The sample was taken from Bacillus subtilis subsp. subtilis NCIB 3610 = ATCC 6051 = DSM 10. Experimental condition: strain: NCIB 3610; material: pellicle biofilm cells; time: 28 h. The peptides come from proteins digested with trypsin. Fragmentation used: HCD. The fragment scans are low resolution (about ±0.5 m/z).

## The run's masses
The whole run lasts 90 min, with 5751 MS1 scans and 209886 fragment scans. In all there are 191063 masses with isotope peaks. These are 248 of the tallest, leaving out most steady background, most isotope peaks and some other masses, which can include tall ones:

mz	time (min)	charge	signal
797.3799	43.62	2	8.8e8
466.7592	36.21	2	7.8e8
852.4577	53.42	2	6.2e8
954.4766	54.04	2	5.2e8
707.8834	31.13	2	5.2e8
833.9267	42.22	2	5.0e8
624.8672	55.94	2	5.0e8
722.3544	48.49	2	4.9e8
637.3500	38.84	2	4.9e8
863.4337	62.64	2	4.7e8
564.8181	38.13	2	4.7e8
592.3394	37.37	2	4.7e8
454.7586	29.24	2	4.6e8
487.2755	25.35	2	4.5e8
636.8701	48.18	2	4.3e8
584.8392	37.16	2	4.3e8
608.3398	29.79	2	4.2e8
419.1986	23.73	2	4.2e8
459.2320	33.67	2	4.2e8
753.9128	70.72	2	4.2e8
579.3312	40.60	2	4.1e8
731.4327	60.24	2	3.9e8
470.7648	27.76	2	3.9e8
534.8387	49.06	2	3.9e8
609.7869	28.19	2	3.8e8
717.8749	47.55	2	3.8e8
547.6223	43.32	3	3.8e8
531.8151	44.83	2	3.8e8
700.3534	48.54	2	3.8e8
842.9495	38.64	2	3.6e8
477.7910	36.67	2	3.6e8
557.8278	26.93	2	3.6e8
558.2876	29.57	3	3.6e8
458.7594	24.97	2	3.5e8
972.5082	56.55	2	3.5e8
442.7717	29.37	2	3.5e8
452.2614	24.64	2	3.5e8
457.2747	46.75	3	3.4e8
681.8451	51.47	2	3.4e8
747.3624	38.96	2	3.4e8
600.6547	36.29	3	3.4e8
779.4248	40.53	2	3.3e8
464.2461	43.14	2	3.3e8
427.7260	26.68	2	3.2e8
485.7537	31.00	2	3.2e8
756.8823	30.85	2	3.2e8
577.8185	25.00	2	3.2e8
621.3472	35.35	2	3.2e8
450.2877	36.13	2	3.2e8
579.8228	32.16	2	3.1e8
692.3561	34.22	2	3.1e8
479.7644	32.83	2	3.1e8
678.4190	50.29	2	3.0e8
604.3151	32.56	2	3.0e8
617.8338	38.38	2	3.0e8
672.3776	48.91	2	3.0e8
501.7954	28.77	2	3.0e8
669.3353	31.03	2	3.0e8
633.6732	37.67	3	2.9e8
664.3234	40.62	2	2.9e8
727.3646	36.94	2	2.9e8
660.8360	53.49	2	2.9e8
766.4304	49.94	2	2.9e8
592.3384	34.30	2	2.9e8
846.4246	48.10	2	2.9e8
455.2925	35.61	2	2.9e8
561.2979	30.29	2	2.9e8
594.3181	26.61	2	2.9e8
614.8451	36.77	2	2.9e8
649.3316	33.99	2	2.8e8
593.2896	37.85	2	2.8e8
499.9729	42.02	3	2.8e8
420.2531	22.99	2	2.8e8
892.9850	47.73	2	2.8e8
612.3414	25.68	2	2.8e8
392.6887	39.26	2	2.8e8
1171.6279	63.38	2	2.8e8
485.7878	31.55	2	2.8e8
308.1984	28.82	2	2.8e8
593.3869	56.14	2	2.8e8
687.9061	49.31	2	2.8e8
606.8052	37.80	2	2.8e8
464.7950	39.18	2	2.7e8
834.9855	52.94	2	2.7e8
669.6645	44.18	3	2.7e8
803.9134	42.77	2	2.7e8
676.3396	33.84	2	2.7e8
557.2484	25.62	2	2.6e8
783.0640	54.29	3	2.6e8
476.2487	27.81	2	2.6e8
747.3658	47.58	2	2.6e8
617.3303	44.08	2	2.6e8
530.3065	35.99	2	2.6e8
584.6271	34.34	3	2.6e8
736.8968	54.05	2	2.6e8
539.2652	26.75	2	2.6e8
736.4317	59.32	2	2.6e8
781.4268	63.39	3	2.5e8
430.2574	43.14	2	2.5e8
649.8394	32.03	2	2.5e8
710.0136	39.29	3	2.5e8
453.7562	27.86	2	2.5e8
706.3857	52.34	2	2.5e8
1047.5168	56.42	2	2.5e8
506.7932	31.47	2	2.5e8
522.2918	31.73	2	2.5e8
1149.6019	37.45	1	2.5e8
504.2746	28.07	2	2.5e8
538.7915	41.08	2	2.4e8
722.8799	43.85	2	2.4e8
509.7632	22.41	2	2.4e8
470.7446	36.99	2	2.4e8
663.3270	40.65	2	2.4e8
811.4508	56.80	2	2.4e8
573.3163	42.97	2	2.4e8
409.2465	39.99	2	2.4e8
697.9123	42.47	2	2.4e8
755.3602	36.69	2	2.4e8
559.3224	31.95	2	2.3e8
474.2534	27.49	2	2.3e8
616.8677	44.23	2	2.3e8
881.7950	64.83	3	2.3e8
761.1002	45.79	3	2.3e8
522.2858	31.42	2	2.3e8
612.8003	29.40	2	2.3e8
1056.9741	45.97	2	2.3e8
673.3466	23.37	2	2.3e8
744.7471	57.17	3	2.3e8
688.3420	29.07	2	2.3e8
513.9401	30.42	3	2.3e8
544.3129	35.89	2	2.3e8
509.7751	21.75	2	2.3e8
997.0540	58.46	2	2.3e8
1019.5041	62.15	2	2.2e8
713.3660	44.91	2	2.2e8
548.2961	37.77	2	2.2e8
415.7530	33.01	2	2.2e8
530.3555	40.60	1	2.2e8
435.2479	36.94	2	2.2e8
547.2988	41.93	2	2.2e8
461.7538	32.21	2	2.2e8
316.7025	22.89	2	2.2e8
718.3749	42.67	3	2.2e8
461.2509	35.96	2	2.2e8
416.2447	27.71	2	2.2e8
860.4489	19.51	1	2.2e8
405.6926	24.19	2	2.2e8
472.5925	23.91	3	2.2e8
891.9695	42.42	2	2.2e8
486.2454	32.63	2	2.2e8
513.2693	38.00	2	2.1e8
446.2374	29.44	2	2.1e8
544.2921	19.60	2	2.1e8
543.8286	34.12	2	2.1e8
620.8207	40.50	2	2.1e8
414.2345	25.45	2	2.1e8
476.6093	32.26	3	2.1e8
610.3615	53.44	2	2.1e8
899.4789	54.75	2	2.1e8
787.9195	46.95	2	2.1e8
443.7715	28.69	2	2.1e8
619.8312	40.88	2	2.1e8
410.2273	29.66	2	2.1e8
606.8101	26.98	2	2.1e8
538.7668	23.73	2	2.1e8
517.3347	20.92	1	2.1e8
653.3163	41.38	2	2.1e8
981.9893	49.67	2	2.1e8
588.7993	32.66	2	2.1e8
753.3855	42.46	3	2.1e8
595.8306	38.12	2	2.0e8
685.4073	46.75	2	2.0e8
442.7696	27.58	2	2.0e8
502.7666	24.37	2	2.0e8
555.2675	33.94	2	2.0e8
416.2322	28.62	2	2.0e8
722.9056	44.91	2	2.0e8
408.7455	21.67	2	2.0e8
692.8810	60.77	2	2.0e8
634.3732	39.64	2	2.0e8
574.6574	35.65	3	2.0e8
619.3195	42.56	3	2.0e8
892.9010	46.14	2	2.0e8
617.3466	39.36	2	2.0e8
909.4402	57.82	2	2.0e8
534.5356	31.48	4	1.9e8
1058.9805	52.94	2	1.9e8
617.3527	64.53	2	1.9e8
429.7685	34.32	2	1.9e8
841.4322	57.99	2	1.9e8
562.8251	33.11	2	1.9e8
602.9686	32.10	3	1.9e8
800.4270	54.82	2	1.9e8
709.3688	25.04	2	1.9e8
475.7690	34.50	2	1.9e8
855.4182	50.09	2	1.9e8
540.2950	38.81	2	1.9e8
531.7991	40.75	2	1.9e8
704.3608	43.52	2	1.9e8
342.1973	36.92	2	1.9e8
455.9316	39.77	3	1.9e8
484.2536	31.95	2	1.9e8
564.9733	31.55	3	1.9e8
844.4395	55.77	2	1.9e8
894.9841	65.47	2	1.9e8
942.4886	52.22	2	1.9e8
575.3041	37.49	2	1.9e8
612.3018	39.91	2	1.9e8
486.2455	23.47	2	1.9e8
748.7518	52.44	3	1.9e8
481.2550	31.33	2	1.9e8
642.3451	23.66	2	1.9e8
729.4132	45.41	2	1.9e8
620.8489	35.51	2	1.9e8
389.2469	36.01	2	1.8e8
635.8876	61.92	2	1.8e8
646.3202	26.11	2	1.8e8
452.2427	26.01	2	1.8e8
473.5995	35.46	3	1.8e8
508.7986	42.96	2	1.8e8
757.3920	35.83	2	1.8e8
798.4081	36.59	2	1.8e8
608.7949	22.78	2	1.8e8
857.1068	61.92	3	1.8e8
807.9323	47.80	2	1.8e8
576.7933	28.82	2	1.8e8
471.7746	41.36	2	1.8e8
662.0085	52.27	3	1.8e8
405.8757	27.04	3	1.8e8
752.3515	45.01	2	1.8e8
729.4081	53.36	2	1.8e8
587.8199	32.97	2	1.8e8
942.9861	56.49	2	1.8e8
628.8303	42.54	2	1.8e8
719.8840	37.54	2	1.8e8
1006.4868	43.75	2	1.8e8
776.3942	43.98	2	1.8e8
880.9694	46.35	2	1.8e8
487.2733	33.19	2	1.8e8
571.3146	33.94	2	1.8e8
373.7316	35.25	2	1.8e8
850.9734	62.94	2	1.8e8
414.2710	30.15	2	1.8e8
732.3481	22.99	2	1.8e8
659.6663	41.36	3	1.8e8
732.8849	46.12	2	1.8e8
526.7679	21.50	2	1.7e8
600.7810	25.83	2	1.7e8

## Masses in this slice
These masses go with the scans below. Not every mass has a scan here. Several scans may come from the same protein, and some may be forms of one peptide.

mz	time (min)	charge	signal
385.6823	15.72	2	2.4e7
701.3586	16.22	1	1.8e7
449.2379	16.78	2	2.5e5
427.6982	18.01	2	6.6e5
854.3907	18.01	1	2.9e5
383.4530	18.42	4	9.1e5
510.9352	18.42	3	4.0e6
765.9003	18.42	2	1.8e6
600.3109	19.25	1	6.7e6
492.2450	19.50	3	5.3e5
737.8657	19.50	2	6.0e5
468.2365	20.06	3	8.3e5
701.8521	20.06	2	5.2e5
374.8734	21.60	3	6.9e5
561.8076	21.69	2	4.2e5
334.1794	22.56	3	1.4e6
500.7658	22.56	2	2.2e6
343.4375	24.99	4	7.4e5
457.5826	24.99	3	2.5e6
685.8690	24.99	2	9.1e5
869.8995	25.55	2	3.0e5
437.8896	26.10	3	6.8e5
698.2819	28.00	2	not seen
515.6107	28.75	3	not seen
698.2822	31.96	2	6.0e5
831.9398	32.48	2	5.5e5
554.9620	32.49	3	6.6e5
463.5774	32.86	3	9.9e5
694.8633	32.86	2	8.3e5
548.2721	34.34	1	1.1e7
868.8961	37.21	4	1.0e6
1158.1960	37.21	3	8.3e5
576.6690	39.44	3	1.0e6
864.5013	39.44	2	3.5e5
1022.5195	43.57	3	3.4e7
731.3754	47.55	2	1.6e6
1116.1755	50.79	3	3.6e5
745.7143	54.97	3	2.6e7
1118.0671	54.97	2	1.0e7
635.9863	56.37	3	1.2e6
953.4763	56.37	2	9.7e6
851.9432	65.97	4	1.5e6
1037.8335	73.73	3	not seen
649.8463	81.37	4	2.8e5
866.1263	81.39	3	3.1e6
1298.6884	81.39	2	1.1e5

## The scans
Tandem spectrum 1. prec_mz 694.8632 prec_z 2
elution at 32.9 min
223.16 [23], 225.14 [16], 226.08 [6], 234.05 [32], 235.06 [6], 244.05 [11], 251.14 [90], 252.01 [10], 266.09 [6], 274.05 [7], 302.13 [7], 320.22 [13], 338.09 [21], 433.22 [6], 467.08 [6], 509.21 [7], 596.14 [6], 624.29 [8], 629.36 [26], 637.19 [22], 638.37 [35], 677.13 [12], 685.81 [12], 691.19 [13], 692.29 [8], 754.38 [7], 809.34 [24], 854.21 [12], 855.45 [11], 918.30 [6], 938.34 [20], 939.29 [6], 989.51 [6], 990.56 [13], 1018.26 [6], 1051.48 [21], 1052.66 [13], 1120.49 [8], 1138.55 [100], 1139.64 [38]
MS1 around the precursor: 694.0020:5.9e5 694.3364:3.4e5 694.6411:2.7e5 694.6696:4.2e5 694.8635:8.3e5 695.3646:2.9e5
Interpretation: IHSLEGDVYSIR, 0.99
From: Protein YxiB (yxiB, P42294)
Identified fragments: [(223.16, "a2"), (251.14, "b2"), (320.22, "b3-H2O"), (338.09, "b3"), (433.22, "b4-H2O"), (629.36, "y11-H2O^2"), (637.19, "b6 or y5"), (638.37, "y11^2"), (685.81, "precursor-H2O^2"), (809.34, "y7"), (938.34, "y8"), (939.29, "y8+i"), (1051.48, "y9"), (1052.66, "y9+i"), (1120.49, "y10-H2O"), (1138.55, "y10"), (1139.64, "y10+i")]

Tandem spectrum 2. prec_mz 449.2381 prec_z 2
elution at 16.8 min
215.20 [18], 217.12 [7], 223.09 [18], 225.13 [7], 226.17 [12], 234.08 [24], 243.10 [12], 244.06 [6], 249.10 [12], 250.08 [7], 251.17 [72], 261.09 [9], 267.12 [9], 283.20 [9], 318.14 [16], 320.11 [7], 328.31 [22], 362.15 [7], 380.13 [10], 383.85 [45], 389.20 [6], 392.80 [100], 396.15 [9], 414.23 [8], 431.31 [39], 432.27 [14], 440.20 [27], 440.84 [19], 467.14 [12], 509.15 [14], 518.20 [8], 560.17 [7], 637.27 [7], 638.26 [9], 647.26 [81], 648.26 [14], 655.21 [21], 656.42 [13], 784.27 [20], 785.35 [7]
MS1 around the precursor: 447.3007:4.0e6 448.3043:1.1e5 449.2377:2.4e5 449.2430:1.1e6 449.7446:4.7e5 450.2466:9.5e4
Interpretation: IEHEIEK, 0.98
From: Protein YxiB (yxiB, P42294)
Identified fragments: [(215.20, "a2"), (225.13, "b2-H2O"), (243.10, "b2"), (328.31, "y5^2"), (362.15, "b3-H2O"), (380.13, "b3"), (383.85, "y6-H2O^2"), (389.20, "y3"), (392.80, "y6^2"), (440.20, "precursor-H2O^2"), (509.15, "b4"), (518.20, "y4"), (637.27, "y5-H2O"), (638.26, "y5-NH3"), (655.21, "y5"), (784.27, "y6"), (785.35, "y6+i")]

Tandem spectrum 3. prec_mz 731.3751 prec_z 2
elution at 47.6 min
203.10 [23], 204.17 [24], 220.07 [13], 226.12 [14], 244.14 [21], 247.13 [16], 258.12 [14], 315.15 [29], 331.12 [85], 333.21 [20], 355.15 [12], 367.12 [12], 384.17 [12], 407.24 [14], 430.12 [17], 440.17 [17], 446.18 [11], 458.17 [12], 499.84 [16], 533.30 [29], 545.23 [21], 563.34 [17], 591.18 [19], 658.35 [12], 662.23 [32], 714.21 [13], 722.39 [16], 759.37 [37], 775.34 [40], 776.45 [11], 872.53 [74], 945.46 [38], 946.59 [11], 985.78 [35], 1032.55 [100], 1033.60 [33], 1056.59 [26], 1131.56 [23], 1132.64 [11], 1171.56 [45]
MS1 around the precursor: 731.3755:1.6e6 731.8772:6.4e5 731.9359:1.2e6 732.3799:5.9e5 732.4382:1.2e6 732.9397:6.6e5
Interpretation: SDQVSGIIESIEGK, 0.99
From: Protein YxiB (yxiB, P42294)
Identified fragments: [(203.10, "b2"), (204.17, "y2"), (315.15, "y3-H2O"), (331.12, "b3"), (333.21, "y3"), (430.12, "b4"), (446.18, "y4"), (533.30, "y5"), (662.23, "y6"), (722.39, "precursor-H2O^2"), (775.34, "y7"), (776.45, "y7+i"), (945.46, "y9"), (946.59, "y9+i"), (1032.55, "y10"), (1033.60, "y10+i"), (1131.56, "y11"), (1132.64, "y11+i")]

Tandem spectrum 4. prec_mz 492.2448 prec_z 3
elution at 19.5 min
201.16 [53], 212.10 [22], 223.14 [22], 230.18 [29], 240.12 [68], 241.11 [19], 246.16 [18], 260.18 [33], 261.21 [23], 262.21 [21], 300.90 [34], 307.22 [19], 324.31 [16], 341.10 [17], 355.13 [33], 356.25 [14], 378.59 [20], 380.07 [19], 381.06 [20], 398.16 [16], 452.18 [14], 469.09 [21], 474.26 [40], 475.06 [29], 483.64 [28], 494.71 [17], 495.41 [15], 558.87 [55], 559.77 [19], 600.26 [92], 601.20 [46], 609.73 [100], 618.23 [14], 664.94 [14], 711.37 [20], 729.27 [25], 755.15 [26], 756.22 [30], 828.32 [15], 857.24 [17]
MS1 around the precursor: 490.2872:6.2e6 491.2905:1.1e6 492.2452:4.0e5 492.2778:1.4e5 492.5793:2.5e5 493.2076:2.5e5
Interpretation: EQTGAMKEPEQVK, 0.99
From: Cell wall-associated protease (wprA, P54423)
Identified fragments: [(230.18, "a2"), (240.12, "b2-H2O"), (246.16, "y2"), (300.90, "y5^2 or b6-H2O^2"), (341.10, "b3-H2O"), (398.16, "b4-H2O"), (494.71, "y8^2"), (558.87, "y10^2"), (600.26, "y5"), (601.20, "y5+i"), (609.73, "y11^2"), (618.23, "b6"), (729.27, "y6")]

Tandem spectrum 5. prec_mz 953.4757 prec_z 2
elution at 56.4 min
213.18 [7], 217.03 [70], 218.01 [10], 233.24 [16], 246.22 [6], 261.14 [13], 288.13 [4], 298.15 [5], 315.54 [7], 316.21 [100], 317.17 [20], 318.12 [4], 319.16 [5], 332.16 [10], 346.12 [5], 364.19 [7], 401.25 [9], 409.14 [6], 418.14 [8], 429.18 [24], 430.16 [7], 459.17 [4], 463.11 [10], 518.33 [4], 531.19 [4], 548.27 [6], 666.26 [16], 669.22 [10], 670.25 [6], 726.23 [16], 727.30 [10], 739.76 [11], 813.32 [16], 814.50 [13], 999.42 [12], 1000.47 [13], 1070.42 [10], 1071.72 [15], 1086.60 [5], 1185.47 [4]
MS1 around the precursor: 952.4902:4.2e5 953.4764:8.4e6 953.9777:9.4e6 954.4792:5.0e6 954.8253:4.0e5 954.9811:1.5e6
Interpretation: SEVIFPYAWSGPYYVK, 0.99
From: Cell wall-associated protease (wprA, P54423)
Identified fragments: [(217.03, "b2"), (246.22, "y2"), (288.13, "a3"), (298.15, "b3-H2O"), (316.21, "b3"), (401.25, "a4"), (409.14, "y3"), (429.18, "b4"), (430.16, "b4+i"), (548.27, "a5"), (666.26, "y11^2"), (669.22, "y5"), (670.25, "y5+i"), (726.23, "y6"), (739.76, "y12^2"), (813.32, "y7"), (999.42, "y8"), (1070.42, "y9")]

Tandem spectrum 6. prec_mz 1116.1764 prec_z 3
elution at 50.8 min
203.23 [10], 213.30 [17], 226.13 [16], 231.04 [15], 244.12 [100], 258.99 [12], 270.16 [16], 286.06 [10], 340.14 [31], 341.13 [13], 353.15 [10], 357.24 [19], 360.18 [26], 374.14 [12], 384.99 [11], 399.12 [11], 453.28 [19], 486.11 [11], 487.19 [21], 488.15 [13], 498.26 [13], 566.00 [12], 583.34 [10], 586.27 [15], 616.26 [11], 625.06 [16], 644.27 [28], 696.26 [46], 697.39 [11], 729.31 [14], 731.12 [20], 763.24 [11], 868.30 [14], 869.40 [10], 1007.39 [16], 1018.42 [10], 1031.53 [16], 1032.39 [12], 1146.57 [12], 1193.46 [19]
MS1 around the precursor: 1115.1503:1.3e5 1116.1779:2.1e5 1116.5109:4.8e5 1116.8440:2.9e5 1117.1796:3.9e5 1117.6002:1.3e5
Interpretation: KTADDISFESVDGGEEELYDDYGDPIEIPK, 0.90
From: Cell wall-associated protease (wprA, P54423)
Identified fragments: [(226.13, "y2-H2O"), (244.12, "y2"), (340.14, "y3-NH3"), (357.24, "y3"), (399.12, "b4-NH3"), (486.11, "y4"), (616.26, "a6"), (644.27, "b6"), (696.26, "y6"), (697.39, "y6+i"), (731.12, "b7"), (868.30, "y8"), (869.40, "y8+i"), (1007.39, "b9"), (1031.53, "y9"), (1032.39, "y9+i"), (1146.57, "y10"), (1193.46, "b11")]

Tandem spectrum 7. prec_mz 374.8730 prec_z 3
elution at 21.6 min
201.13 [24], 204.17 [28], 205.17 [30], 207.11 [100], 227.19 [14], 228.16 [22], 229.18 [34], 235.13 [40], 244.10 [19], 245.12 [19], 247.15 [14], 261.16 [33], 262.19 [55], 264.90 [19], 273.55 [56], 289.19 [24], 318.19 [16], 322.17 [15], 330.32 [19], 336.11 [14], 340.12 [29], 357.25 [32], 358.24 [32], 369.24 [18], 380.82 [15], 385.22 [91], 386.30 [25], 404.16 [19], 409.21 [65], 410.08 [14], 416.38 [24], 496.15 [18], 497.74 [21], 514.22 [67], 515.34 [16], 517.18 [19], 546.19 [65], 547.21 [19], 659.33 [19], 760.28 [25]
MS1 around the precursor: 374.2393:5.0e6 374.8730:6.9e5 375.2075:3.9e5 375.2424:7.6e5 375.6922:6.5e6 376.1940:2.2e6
Interpretation: KYATIHSFR, 0.99
From: Sporulation-control protein spo0M (spo0M, P71088)
Identified fragments: [(205.17, "y3^2"), (273.55, "y4^2"), (289.19, "b5^2"), (322.17, "y2"), (330.32, "y5^2"), (380.82, "y6^2"), (409.21, "y3"), (410.08, "y3+i"), (416.38, "y7^2"), (497.74, "y8^2"), (546.19, "y4"), (547.21, "y4+i"), (659.33, "y5"), (760.28, "y6")]

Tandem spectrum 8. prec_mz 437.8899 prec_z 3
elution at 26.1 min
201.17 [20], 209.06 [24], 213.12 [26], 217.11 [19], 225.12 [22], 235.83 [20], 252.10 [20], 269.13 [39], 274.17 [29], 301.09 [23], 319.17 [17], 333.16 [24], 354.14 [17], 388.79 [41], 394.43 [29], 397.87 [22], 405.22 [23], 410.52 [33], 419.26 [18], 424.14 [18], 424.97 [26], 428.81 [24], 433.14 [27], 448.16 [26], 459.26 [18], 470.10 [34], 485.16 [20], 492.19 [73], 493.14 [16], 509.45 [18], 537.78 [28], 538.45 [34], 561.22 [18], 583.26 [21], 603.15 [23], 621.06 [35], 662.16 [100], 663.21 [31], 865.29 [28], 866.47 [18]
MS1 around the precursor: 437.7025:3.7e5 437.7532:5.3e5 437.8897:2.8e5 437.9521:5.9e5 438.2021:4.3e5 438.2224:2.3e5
Interpretation: MHSEMLLHSVK, 0.90
From: Protein YxiB (yxiB, P42294)
Identified fragments: [(235.83, "y4^2"), (269.13, "b2"), (333.16, "y3"), (394.43, "y10^3"), (470.10, "y4"), (485.16, "b4"), (583.26, "y5 or b10^2")]

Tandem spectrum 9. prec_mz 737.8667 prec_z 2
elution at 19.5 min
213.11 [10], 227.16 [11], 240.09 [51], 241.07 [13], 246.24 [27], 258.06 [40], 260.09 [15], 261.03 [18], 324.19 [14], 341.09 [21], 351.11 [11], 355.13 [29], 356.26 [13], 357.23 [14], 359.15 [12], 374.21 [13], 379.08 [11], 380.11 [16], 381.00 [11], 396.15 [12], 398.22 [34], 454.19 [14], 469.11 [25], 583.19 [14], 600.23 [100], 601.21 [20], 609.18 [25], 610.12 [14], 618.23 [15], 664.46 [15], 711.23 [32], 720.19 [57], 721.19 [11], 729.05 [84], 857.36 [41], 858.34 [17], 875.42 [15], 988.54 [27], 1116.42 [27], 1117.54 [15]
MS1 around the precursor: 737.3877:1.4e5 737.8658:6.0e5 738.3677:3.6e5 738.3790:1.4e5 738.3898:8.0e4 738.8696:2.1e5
Same neutral mass as scan 4, at another charge and at about the same time. Recurring here: scan 4's b6, y2 and y5.
Interpretation: EQTGAMKEPEQVK, 0.99
From: Cell wall-associated protease (wprA, P54423)
Identified fragments: [(240.09, "b2-H2O"), (246.24, "y2"), (258.06, "b2"), (341.09, "b3-H2O"), (357.23, "y3-NH3"), (359.15, "b3"), (374.21, "y3"), (398.22, "b4-H2O"), (469.11, "b5-H2O"), (583.19, "y5-NH3"), (600.23, "y5"), (609.18, "y11^2"), (618.23, "b6"), (729.05, "precursor-H2O^2"), (857.36, "y7"), (875.42, "b8"), (988.54, "y8"), (1116.42, "y10"), (1117.54, "y10+i")]

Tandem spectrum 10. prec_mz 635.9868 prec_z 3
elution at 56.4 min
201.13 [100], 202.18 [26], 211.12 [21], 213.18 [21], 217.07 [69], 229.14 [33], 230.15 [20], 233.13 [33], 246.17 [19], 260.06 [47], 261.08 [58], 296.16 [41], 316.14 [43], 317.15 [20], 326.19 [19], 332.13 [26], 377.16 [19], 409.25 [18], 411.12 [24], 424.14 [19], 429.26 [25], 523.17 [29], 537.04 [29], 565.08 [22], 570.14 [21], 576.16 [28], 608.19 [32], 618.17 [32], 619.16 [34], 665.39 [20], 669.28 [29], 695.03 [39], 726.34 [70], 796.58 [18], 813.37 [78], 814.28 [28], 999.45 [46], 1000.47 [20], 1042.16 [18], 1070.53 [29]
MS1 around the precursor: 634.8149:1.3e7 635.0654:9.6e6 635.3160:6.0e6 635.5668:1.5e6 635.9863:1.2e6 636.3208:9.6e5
Same neutral mass as scan 5, at another charge and at about the same time. The peaks in common include that scan's b4, y2, y3, y5, y6, y7, y8 and y9.
Interpretation: SEVIFPYAWSGPYYVK, 0.99
From: Cell wall-associated protease (wprA, P54423)
Identified fragments: [(217.07, "b2"), (229.14, "y2-NH3"), (246.17, "y2"), (316.14, "b3"), (409.25, "y3"), (411.12, "b4-H2O"), (429.26, "b4"), (576.16, "b5"), (619.16, "b11^2"), (669.28, "y5"), (726.34, "y6"), (813.37, "y7"), (814.28, "y7+i"), (999.45, "y8"), (1000.47, "y8+i"), (1070.53, "y9")]

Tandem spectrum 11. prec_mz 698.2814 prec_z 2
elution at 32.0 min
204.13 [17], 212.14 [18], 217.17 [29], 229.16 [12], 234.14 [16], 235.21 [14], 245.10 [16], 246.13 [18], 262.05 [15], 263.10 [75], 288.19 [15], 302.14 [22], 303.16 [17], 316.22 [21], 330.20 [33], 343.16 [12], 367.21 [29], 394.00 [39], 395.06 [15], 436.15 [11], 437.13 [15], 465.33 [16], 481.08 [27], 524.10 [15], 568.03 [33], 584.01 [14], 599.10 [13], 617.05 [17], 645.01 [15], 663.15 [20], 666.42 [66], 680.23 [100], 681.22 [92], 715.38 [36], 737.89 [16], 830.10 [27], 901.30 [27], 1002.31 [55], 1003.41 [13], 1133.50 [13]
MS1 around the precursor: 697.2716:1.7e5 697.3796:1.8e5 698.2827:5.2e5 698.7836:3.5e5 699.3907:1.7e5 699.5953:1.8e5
Interpretation: M(+15.99)DMTADFSNYGK, 0.98
From: Cell wall-associated protease (wprA, P54423)
Identified fragments: [(204.13, "y2"), (245.10, "b2-H2O"), (263.10, "b2"), (367.21, "y3"), (394.00, "b3"), (395.06, "b3+i"), (481.08, "y4"), (568.03, "y5"), (663.15, "b6-H2O"), (715.38, "y6"), (830.10, "y7"), (901.30, "y8"), (1002.31, "y9"), (1003.41, "y9+i"), (1133.50, "y10")]

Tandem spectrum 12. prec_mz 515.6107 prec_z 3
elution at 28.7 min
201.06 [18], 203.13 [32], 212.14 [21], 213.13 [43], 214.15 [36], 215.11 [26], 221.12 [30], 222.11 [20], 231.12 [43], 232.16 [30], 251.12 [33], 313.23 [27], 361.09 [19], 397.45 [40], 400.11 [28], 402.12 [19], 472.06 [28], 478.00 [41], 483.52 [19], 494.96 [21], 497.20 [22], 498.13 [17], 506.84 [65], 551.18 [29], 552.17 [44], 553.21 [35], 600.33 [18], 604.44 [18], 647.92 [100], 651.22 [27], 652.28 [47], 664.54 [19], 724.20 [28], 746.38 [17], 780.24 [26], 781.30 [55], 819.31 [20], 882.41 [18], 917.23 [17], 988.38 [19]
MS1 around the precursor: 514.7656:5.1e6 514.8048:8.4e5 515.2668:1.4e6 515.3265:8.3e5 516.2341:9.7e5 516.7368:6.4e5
Interpretation: IHSLEGDVYSIRR, 0.70 or none of these, 0.30
From: Protein YxiB (yxiB, P42294), if the peptide is right
Identified fragments: [(251.12, "b2"), (313.23, "y2-H2O"), (397.45, "y6^2"), (478.00, "y12^3"), (483.52, "y8^2"), (551.18, "b10^2"), (604.44, "y10^2"), (647.92, "y11^2")]

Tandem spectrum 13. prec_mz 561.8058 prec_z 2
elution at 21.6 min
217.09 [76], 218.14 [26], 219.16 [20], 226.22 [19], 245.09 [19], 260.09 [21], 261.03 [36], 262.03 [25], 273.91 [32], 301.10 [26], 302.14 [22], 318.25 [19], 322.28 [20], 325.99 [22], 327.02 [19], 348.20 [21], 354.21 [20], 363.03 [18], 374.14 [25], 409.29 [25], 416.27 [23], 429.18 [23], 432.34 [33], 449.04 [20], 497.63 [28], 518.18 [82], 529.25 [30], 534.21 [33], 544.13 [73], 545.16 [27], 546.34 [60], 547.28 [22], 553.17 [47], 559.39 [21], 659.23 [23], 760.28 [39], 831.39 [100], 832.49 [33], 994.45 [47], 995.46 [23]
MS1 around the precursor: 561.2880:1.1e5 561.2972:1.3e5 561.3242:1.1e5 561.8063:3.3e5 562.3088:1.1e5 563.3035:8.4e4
Same neutral mass as scan 7, at another charge and at about the same time. The peaks in common include scan 7's y2, y3, y4, y5, y6, y7^2 and y8^2.
Interpretation: KYATIHSFR, 0.99
From: Sporulation-control protein spo0M (spo0M, P71088)
Identified fragments: [(273.91, "y4^2 or b2-H2O"), (322.28, "y2"), (363.03, "b3"), (409.29, "y3"), (416.27, "y7^2"), (497.63, "y8^2"), (529.25, "y4-NH3"), (546.34, "y4"), (547.28, "y4+i"), (553.17, "precursor-H2O^2"), (559.39, "b5-H2O"), (659.23, "y5"), (760.28, "y6"), (831.39, "y7"), (832.49, "y7+i"), (994.45, "y8"), (995.46, "y8+i")]

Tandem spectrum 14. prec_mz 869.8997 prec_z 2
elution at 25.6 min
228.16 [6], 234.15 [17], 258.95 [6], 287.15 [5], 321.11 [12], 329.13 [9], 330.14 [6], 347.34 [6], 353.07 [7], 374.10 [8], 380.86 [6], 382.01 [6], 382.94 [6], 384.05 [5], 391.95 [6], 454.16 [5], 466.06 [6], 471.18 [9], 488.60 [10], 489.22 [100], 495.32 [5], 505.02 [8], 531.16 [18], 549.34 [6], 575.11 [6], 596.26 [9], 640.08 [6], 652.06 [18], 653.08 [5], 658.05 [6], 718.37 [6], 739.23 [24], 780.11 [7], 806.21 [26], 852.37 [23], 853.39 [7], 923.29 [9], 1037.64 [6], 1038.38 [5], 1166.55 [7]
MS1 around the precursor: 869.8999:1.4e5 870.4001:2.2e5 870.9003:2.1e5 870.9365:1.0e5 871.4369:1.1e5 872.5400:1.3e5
Interpretation: AASGNDGENALSYPASSK, 0.99
From: Cell wall-associated protease (wprA, P54423)
Identified fragments: [(234.15, "y2"), (258.95, "a4"), (287.15, "b4"), (321.11, "y3"), (374.10, "y4-H2O"), (471.18, "y5-H2O"), (489.22, "y5"), (652.06, "y6"), (653.08, "y6+i"), (739.23, "y7"), (852.37, "y8"), (853.39, "y8+i"), (923.29, "y9"), (1037.64, "y10"), (1166.55, "y11")]

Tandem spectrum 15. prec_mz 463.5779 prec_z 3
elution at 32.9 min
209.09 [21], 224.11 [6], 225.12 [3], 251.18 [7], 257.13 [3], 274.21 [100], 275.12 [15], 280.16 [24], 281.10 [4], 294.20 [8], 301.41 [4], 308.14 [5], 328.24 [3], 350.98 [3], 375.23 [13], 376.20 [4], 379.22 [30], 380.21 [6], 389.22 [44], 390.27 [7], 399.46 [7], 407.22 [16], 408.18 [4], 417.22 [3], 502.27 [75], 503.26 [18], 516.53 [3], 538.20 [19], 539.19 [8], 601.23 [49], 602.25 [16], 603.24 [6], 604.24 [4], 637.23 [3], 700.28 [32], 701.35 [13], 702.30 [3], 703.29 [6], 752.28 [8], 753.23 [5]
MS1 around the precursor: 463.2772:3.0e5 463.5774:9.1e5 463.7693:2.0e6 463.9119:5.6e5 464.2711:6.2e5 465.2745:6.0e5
Interpretation: IHSLEGDVYSIR, 0.90
From: Protein YxiB (yxiB, P42294)
Identified fragments: [(251.18, "b2"), (375.23, "y3"), (376.20, "y3+i"), (538.20, "y4"), (539.19, "y4+i"), (752.28, "y6 or b7")]

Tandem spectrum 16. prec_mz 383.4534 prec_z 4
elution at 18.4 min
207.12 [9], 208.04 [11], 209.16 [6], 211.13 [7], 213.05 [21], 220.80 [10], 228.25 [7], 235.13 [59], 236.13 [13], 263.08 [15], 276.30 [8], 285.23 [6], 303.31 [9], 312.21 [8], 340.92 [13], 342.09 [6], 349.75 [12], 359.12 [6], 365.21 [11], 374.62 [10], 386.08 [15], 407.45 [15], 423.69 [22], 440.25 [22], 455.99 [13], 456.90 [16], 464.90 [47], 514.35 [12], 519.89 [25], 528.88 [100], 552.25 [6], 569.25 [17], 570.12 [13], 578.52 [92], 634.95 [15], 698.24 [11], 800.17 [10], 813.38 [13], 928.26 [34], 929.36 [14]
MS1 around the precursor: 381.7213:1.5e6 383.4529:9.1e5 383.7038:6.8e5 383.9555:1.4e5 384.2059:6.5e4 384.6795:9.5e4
Interpretation: YVIVKDDEEHRK, 0.99
From: Sporulation-control protein spo0M (spo0M, P71088)
Identified fragments: [(220.80, "y3^2"), (235.13, "a2"), (263.08, "b2"), (303.31, "y2"), (349.75, "y5^2"), (386.08, "y9^3"), (407.45, "y6^2"), (423.69, "y10^3"), (440.25, "y3"), (464.90, "y7^2"), (519.89, "y8-H2O^2"), (528.88, "y8^2"), (552.25, "y4-NH3"), (569.25, "y4"), (578.52, "y9^2"), (634.95, "y10^2"), (698.24, "y5"), (813.38, "y6"), (928.26, "y7"), (929.36, "y7+i")]

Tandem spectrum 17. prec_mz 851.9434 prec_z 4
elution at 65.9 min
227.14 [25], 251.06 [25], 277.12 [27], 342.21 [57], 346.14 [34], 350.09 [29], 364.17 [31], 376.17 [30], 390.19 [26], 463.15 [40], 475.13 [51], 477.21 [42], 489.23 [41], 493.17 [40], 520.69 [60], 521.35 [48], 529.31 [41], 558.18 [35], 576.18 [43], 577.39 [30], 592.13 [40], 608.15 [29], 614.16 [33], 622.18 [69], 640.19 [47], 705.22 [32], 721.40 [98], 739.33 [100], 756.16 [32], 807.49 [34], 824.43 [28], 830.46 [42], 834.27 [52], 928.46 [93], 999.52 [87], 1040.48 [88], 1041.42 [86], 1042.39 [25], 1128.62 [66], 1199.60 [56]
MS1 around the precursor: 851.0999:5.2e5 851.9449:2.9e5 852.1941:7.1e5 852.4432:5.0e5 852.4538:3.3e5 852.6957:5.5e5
Interpretation: VTGSFTIQPGEEHQFPFTFTLPLDTPITVGK, 0.60 or none of these, 0.40
From: Sporulation-control protein spo0M (spo0M, P71088), if the peptide is right
Identified fragments: [(614.16, "y6"), (830.46, "y8"), (834.27, "b8"), (1040.48, "y10")]

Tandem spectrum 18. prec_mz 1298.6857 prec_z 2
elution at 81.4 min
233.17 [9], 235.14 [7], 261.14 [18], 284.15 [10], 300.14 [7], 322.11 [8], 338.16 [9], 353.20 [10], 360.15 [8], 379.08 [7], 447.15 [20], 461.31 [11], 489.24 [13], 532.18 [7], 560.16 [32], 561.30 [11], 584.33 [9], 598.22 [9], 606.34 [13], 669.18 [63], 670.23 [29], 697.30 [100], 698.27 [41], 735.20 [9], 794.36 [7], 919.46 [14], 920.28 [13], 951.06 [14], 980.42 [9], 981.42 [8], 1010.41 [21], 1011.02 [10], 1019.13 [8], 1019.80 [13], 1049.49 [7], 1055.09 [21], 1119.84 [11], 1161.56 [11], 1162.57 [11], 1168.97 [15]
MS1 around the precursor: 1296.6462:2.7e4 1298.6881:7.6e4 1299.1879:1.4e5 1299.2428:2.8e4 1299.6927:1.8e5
Interpretation: IFVEAHPWIENVLEAIENLGFR, 0.99
From: Sporulation-control protein spo0M (spo0M, P71088)
Identified fragments: [(233.17, "a2"), (261.14, "b2"), (322.11, "y2"), (360.15, "b3"), (379.08, "y3"), (461.31, "a4"), (489.24, "b4"), (532.18, "a5"), (560.16, "b5"), (561.30, "b5+i"), (606.34, "y5"), (669.18, "b11^2"), (697.30, "b6"), (698.27, "b6+i"), (735.20, "y6"), (794.36, "b7"), (919.46, "y8"), (980.42, "b8"), (1019.13, "y17^2"), (1161.56, "y10")]

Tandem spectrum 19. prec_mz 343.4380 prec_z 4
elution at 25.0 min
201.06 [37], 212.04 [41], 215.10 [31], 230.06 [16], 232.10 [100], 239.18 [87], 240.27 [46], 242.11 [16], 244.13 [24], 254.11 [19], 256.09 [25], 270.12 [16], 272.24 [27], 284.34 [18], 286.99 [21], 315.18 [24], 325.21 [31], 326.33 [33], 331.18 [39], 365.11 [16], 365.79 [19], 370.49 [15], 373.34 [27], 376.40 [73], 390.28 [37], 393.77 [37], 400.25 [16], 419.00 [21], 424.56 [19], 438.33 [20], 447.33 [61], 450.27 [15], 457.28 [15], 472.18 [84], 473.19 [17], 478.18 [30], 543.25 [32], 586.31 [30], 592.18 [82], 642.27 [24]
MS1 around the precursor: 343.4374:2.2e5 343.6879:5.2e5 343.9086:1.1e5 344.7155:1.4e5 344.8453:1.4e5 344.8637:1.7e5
Interpretation: VRTDLGHNFVGR, 0.99
From: Cell wall-associated protease (wprA, P54423)
Identified fragments: [(232.10, "y2"), (256.09, "b2"), (331.18, "y3"), (365.11, "y6^2"), (390.28, "b7^2"), (393.77, "y7^2"), (438.33, "b8-H2O^2"), (447.33, "b8^2"), (450.27, "y8^2"), (472.18, "b4"), (473.19, "b4+i"), (478.18, "y4"), (592.18, "y5"), (642.27, "b6")]

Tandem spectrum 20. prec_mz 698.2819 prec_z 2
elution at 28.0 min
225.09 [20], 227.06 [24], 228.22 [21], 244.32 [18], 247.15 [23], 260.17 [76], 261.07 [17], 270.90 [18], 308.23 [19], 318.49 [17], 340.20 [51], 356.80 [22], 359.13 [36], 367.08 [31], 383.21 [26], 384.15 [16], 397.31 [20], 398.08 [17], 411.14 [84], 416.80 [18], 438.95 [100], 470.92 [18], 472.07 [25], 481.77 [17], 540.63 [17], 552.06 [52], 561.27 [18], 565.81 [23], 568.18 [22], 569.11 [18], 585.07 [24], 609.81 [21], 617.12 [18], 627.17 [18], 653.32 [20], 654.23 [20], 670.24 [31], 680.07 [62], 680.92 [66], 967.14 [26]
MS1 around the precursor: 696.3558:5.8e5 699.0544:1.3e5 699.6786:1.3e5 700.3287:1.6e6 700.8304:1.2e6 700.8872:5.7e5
Interpretation: M(+15.99)DMTADFSNYGK, 0.55 or MDM(+15.99)TADFSNYGK, 0.35
The doubt is over which residue is modified.
From: Cell wall-associated protease (wprA, P54423)
Identified fragments for the first candidate: [(367.08, "y3"), (565.81, "b5"), (568.18, "y5"), (680.92, "b6")]

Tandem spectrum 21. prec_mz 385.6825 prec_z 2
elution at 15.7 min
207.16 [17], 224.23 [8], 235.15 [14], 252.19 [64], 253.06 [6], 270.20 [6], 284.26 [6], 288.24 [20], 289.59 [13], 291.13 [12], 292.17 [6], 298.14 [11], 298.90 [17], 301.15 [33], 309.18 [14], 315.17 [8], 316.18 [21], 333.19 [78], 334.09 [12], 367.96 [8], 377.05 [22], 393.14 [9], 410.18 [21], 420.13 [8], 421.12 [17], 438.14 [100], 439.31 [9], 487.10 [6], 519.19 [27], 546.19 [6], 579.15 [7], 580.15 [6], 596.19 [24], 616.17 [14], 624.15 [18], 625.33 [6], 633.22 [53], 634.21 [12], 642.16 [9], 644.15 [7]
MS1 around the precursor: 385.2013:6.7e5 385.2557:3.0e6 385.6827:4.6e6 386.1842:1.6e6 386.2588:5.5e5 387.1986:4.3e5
Interpretation: unassigned

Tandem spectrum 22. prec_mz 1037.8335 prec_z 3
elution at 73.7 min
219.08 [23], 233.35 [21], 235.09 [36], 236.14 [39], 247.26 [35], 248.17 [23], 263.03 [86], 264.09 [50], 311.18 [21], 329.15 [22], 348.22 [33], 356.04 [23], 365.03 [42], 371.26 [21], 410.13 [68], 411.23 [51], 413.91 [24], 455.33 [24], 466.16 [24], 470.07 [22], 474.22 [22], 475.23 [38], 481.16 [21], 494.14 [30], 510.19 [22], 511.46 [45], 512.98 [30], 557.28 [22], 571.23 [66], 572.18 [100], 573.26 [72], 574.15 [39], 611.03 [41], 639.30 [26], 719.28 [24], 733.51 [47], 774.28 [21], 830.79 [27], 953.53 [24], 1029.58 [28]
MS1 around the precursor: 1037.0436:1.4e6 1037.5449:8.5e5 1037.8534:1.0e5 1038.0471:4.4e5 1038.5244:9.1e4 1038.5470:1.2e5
Interpretation: unknown

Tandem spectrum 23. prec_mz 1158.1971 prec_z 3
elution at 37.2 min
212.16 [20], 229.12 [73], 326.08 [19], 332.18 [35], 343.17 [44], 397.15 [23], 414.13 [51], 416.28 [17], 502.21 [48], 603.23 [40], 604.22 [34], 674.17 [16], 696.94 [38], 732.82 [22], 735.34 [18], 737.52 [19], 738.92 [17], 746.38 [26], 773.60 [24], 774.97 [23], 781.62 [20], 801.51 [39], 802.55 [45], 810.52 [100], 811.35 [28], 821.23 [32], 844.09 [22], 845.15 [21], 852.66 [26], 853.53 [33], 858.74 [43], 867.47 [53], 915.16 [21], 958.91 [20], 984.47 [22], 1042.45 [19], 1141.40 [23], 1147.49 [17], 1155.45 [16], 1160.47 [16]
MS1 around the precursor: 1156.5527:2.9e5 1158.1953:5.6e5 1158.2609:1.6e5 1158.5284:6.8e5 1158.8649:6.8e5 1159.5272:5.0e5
Interpretation: NNNAMDDQGHGTHVAGIIAAQSDNGYSMTGLNAK, 0.85 or none of these, 0.15
From: Cell wall-associated protease (wprA, P54423)
Identified fragments: [(212.16, "b2-NH3"), (229.12, "b2"), (326.08, "b3-NH3"), (332.18, "y3"), (343.17, "b3"), (397.15, "b4-NH3"), (414.13, "b4"), (502.21, "y5"), (603.23, "y6"), (696.94, "b13^2"), (735.34, "b22^3"), (746.38, "b14^2"), (810.52, "b16^2"), (821.23, "y8"), (958.91, "b19^2"), (984.47, "y9"), (1155.45, "y11"), (1160.47, "y23^2")]

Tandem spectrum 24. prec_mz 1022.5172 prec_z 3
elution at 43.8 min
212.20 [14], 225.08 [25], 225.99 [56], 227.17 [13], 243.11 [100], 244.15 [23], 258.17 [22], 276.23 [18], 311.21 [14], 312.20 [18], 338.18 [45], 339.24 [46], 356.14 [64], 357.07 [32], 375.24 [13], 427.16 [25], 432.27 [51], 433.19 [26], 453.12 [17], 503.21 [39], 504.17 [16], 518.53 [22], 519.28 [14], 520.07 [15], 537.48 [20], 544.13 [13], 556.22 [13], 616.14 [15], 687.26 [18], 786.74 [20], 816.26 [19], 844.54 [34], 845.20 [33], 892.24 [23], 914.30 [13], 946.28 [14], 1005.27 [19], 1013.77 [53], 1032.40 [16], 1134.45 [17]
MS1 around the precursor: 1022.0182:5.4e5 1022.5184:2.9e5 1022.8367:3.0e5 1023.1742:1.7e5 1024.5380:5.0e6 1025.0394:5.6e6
Interpretation: none found

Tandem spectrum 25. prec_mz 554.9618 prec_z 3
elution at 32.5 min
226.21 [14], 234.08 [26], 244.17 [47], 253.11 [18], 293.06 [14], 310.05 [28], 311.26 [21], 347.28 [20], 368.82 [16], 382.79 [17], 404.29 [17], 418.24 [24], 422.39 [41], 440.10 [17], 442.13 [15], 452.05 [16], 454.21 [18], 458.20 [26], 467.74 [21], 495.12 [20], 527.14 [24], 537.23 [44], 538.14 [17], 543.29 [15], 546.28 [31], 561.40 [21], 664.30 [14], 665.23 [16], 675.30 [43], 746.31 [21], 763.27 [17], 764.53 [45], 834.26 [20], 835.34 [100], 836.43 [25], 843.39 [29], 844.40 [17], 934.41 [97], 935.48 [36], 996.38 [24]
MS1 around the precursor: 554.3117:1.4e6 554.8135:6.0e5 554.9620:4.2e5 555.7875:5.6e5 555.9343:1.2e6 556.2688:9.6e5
Interpretation: NADVKYEPANTLLSK, 0.90
From: Cell wall-associated protease (wprA, P54423)
Identified fragments: [(234.08, "y2"), (347.28, "y3"), (422.39, "y8^2"), (495.12, "b9^2"), (543.29, "y5-H2O or b10-NH3^2"), (561.40, "y5"), (675.30, "y6"), (746.31, "y7"), (843.39, "y8"), (844.40, "y8+i")]

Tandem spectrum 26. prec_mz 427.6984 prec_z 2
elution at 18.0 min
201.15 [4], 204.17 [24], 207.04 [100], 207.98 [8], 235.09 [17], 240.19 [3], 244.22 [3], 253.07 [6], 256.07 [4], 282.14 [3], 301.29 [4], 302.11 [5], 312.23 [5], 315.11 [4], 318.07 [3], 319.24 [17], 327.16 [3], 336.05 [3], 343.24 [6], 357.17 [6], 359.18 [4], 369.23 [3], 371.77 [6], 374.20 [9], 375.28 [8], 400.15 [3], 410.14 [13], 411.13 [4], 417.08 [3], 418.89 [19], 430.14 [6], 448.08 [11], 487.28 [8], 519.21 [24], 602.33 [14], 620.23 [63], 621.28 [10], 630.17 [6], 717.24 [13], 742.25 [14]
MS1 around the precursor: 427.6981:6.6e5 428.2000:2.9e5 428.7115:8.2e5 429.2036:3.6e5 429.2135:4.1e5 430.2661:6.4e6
Interpretation: SFTAEDGK, 0.99
From: Cell wall-associated protease (wprA, P54423)
Identified fragments: [(204.17, "y2"), (207.04, "a2"), (235.09, "b2"), (302.11, "y3-NH3"), (318.07, "b3-H2O"), (319.24, "y3"), (336.05, "b3"), (418.89, "precursor-H2O^2"), (430.14, "y4-H2O"), (448.08, "y4"), (519.21, "y5"), (602.33, "y6-H2O"), (620.23, "y6"), (621.28, "y6+i")]

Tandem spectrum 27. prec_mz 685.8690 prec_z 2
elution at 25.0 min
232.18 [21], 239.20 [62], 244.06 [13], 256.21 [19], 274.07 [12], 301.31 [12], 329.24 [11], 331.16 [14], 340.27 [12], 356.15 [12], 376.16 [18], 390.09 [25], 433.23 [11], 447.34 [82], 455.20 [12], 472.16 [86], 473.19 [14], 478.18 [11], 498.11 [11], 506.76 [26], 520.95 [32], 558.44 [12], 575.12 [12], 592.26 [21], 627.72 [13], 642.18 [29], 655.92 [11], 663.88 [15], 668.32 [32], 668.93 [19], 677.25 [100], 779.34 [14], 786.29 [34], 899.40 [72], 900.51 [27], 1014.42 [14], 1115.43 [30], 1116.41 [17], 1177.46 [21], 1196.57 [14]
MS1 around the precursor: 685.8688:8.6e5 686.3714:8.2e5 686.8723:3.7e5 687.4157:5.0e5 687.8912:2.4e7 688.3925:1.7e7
Same neutral mass as scan 19, at another charge and at about the same time. Shared peaks include scan 19's b4, b6, b7^2, b8^2, y2, y3, y4 and y5.
Interpretation: VRTDLGHNFVGR, 0.99
From: Cell wall-associated protease (wprA, P54423)
Identified fragments: [(232.18, "y2"), (256.21, "b2"), (329.24, "a3"), (331.16, "y3"), (340.27, "b3-NH3"), (390.09, "b7^2"), (447.34, "b8^2"), (455.20, "b4-NH3"), (472.16, "b4"), (473.19, "b4+i"), (478.18, "y4"), (520.95, "b9^2"), (558.44, "y10^2"), (575.12, "y5-NH3"), (592.26, "y5"), (642.18, "b6"), (677.25, "precursor-H2O^2"), (779.34, "b7"), (786.29, "y7"), (899.40, "y8"), (900.51, "y8+i"), (1014.42, "y9"), (1115.43, "y10"), (1116.41, "y10+i"), (1196.57, "b11")]

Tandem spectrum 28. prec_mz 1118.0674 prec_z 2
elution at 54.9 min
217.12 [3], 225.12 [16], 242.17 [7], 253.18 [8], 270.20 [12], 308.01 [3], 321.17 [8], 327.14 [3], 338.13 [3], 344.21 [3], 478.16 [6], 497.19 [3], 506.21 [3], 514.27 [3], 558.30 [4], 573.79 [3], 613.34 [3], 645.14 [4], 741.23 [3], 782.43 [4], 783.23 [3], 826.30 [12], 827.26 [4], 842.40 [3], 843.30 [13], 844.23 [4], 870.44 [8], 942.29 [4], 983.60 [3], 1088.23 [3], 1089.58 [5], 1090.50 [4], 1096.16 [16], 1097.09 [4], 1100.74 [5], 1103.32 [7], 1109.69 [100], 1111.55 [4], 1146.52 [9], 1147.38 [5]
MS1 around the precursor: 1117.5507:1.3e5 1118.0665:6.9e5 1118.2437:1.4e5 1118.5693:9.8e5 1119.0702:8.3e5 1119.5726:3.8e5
Interpretation: RLPFVQEFEFVPTSGYYR, 0.99
From: Sporulation-control protein spo0M (spo0M, P71088)
Identified fragments: [(242.17, "a2"), (253.18, "b2-NH3"), (270.20, "b2"), (321.17, "y2-NH3"), (338.13, "y2"), (497.19, "b4-NH3"), (514.27, "b4"), (558.30, "y4"), (613.34, "b5"), (645.14, "y5"), (741.23, "b6"), (826.30, "y7-NH3"), (827.26, "y7-NH3+i"), (842.40, "a7"), (843.30, "y7"), (844.23, "y7+i"), (870.44, "b7"), (942.29, "y8"), (983.60, "y16^2"), (1089.58, "y9"), (1090.50, "y9+i"), (1146.52, "b9"), (1147.38, "b9+i")]

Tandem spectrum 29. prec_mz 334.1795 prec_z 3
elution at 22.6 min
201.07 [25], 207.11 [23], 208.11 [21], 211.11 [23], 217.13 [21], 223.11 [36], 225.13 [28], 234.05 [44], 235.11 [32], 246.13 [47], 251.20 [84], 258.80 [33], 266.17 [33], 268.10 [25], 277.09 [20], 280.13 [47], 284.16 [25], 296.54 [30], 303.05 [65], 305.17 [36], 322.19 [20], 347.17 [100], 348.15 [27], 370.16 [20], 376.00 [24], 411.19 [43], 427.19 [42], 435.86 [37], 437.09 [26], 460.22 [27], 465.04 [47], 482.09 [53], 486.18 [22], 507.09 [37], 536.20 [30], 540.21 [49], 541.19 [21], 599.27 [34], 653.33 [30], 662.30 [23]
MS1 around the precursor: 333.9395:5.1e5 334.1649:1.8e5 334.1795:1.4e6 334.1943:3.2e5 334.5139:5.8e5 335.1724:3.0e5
Interpretation: NSHMALTVK, 0.98
From: Cell wall-associated protease (wprA, P54423)
Identified fragments: [(246.13, "y2"), (266.17, "y5^2"), (347.17, "y3"), (460.22, "y4"), (662.30, "y6")]

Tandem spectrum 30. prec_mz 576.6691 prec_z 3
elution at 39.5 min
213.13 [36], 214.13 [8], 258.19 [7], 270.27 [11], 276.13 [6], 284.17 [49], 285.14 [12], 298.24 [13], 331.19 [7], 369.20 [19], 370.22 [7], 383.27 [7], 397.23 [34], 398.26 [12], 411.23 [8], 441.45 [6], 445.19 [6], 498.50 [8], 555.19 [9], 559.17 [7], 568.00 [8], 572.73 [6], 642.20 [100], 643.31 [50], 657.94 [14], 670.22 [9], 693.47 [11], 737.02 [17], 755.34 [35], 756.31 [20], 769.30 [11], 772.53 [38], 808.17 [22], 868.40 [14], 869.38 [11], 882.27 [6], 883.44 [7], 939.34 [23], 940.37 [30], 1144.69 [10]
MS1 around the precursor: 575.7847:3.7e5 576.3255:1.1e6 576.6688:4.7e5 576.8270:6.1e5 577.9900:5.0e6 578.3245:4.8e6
Interpretation: LAASAGIGAAKVDTILEK, 0.90
From: Sporulation-control protein spo0M (spo0M, P71088)
Identified fragments: [(258.19, "y2-H2O"), (276.13, "y2"), (383.27, "b10-H2O^2"), (572.73, "y11^2"), (657.94, "y13^2"), (670.22, "b15^2"), (693.47, "y14^2"), (737.02, "y15^2"), (772.53, "y16^2"), (808.17, "y17^2"), (1144.69, "y11")]

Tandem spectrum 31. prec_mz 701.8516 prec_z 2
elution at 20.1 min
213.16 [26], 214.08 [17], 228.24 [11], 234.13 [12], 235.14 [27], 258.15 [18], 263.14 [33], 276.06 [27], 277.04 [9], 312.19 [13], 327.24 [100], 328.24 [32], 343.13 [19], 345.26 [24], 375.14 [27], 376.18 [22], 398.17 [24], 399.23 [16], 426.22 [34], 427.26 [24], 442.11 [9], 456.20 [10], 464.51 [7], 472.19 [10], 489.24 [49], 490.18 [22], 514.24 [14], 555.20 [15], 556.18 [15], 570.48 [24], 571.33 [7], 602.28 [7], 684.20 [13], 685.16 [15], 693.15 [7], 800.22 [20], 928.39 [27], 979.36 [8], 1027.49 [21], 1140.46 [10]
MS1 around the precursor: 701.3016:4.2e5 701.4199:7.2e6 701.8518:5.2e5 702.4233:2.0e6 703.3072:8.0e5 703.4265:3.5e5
Compared with scan 16, this peptide measures about 128.10 Da lighter. The peaks in common include that scan's b2. Shifted by that mass, divided by the ion's charge: that scan's y3 to 312.19 (y2 here), y6 to 685.16 (y5 here), y6^2 to 343.13 (y5^2 here), y7 to 800.22 (y6 here), y8^2 to 464.51 (y7^2 here).
Interpretation: YVIVKDDEEHR, 0.99
From: Sporulation-control protein spo0M (spo0M, P71088)
Identified fragments: [(235.14, "a2"), (263.14, "b2"), (312.19, "y2"), (343.13, "y5^2"), (376.18, "b3"), (464.51, "y7^2"), (514.24, "y8^2"), (685.16, "y5"), (800.22, "y6"), (928.39, "y7"), (1027.49, "y8"), (1140.46, "y9")]

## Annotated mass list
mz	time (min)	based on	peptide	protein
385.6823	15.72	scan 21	unlabelled	-
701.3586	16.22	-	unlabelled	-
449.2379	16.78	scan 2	IEHEIEK	yxiB
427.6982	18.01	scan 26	SFTAEDGK	wprA
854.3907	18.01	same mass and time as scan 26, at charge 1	SFTAEDGK	wprA
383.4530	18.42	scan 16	YVIVKDDEEHRK	spo0M
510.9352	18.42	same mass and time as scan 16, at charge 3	YVIVKDDEEHRK	spo0M
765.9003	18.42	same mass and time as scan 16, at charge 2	YVIVKDDEEHRK	spo0M
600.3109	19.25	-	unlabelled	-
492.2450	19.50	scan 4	EQTGAMKEPEQVK	wprA
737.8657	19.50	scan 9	EQTGAMKEPEQVK	wprA
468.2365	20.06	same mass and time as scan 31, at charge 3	YVIVKDDEEHR	spo0M
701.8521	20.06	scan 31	YVIVKDDEEHR	spo0M
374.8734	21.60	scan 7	KYATIHSFR	spo0M
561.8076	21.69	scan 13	KYATIHSFR	spo0M
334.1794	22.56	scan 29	NSHMALTVK	wprA
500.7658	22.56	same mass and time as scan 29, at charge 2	NSHMALTVK	wprA
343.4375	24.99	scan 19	VRTDLGHNFVGR	wprA
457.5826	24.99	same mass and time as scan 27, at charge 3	VRTDLGHNFVGR	wprA
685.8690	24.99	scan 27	VRTDLGHNFVGR	wprA
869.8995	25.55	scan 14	AASGNDGENALSYPASSK	wprA
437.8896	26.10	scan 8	MHSEMLLHSVK	yxiB
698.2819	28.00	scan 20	M(+15.99)DMTADFSNYGK (site uncertain)	wprA
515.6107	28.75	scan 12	IHSLEGDVYSIRR (uncertain)	yxiB, if the peptide is right
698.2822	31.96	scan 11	M(+15.99)DMTADFSNYGK	wprA
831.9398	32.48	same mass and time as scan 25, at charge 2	NADVKYEPANTLLSK	wprA
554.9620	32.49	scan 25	NADVKYEPANTLLSK	wprA
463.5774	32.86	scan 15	IHSLEGDVYSIR	yxiB
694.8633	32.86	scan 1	IHSLEGDVYSIR	yxiB
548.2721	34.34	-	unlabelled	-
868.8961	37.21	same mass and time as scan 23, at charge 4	NNNAMDDQGHGTHVAGIIAAQSDNGYSMTGLNAK	wprA
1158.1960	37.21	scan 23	NNNAMDDQGHGTHVAGIIAAQSDNGYSMTGLNAK	wprA
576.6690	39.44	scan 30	LAASAGIGAAKVDTILEK	spo0M
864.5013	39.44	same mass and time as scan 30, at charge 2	LAASAGIGAAKVDTILEK	spo0M
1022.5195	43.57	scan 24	unlabelled	-
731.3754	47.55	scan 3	SDQVSGIIESIEGK	yxiB
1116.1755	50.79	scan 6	KTADDISFESVDGGEEELYDDYGDPIEIPK	wprA
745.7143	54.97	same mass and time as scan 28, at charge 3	RLPFVQEFEFVPTSGYYR	spo0M
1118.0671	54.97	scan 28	RLPFVQEFEFVPTSGYYR	spo0M
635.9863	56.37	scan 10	SEVIFPYAWSGPYYVK	wprA
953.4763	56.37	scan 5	SEVIFPYAWSGPYYVK	wprA
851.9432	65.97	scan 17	VTGSFTIQPGEEHQFPFTFTLPLDTPITVGK (uncertain)	spo0M, if the peptide is right
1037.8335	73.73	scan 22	unlabelled	-
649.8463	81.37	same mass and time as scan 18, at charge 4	IFVEAHPWIENVLEAIENLGFR	spo0M
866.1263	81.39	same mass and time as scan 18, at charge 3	IFVEAHPWIENVLEAIENLGFR	spo0M
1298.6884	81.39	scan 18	IFVEAHPWIENVLEAIENLGFR	spo0M

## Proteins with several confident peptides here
- Scans 1, 2, 3, 8 and 15: 4 peptides of Protein YxiB (yxiB, P42294). These scans cover residues 1-11, 79-104 and 110-116 of its 121 residues. Scan 12 may belong here too.
- Scans 4, 5, 6, 9, 10, 11, 14, 19, 20, 23, 25, 26, 27 and 29: 10 peptides of Cell wall-associated protease (wprA, P54423). These scans cover residues 46-58, 72-80, 107-130, 436-450, 476-521, 584-601, 612-623 and 681-710 of its 894 residues.
- Scans 7, 13, 16, 18, 28, 30 and 31: 6 peptides of Sporulation-control protein spo0M (spo0M, P71088). These scans cover residues 7-24, 59-78, 132-153 and 168-185 of its 258 residues. Scan 17 may belong here too.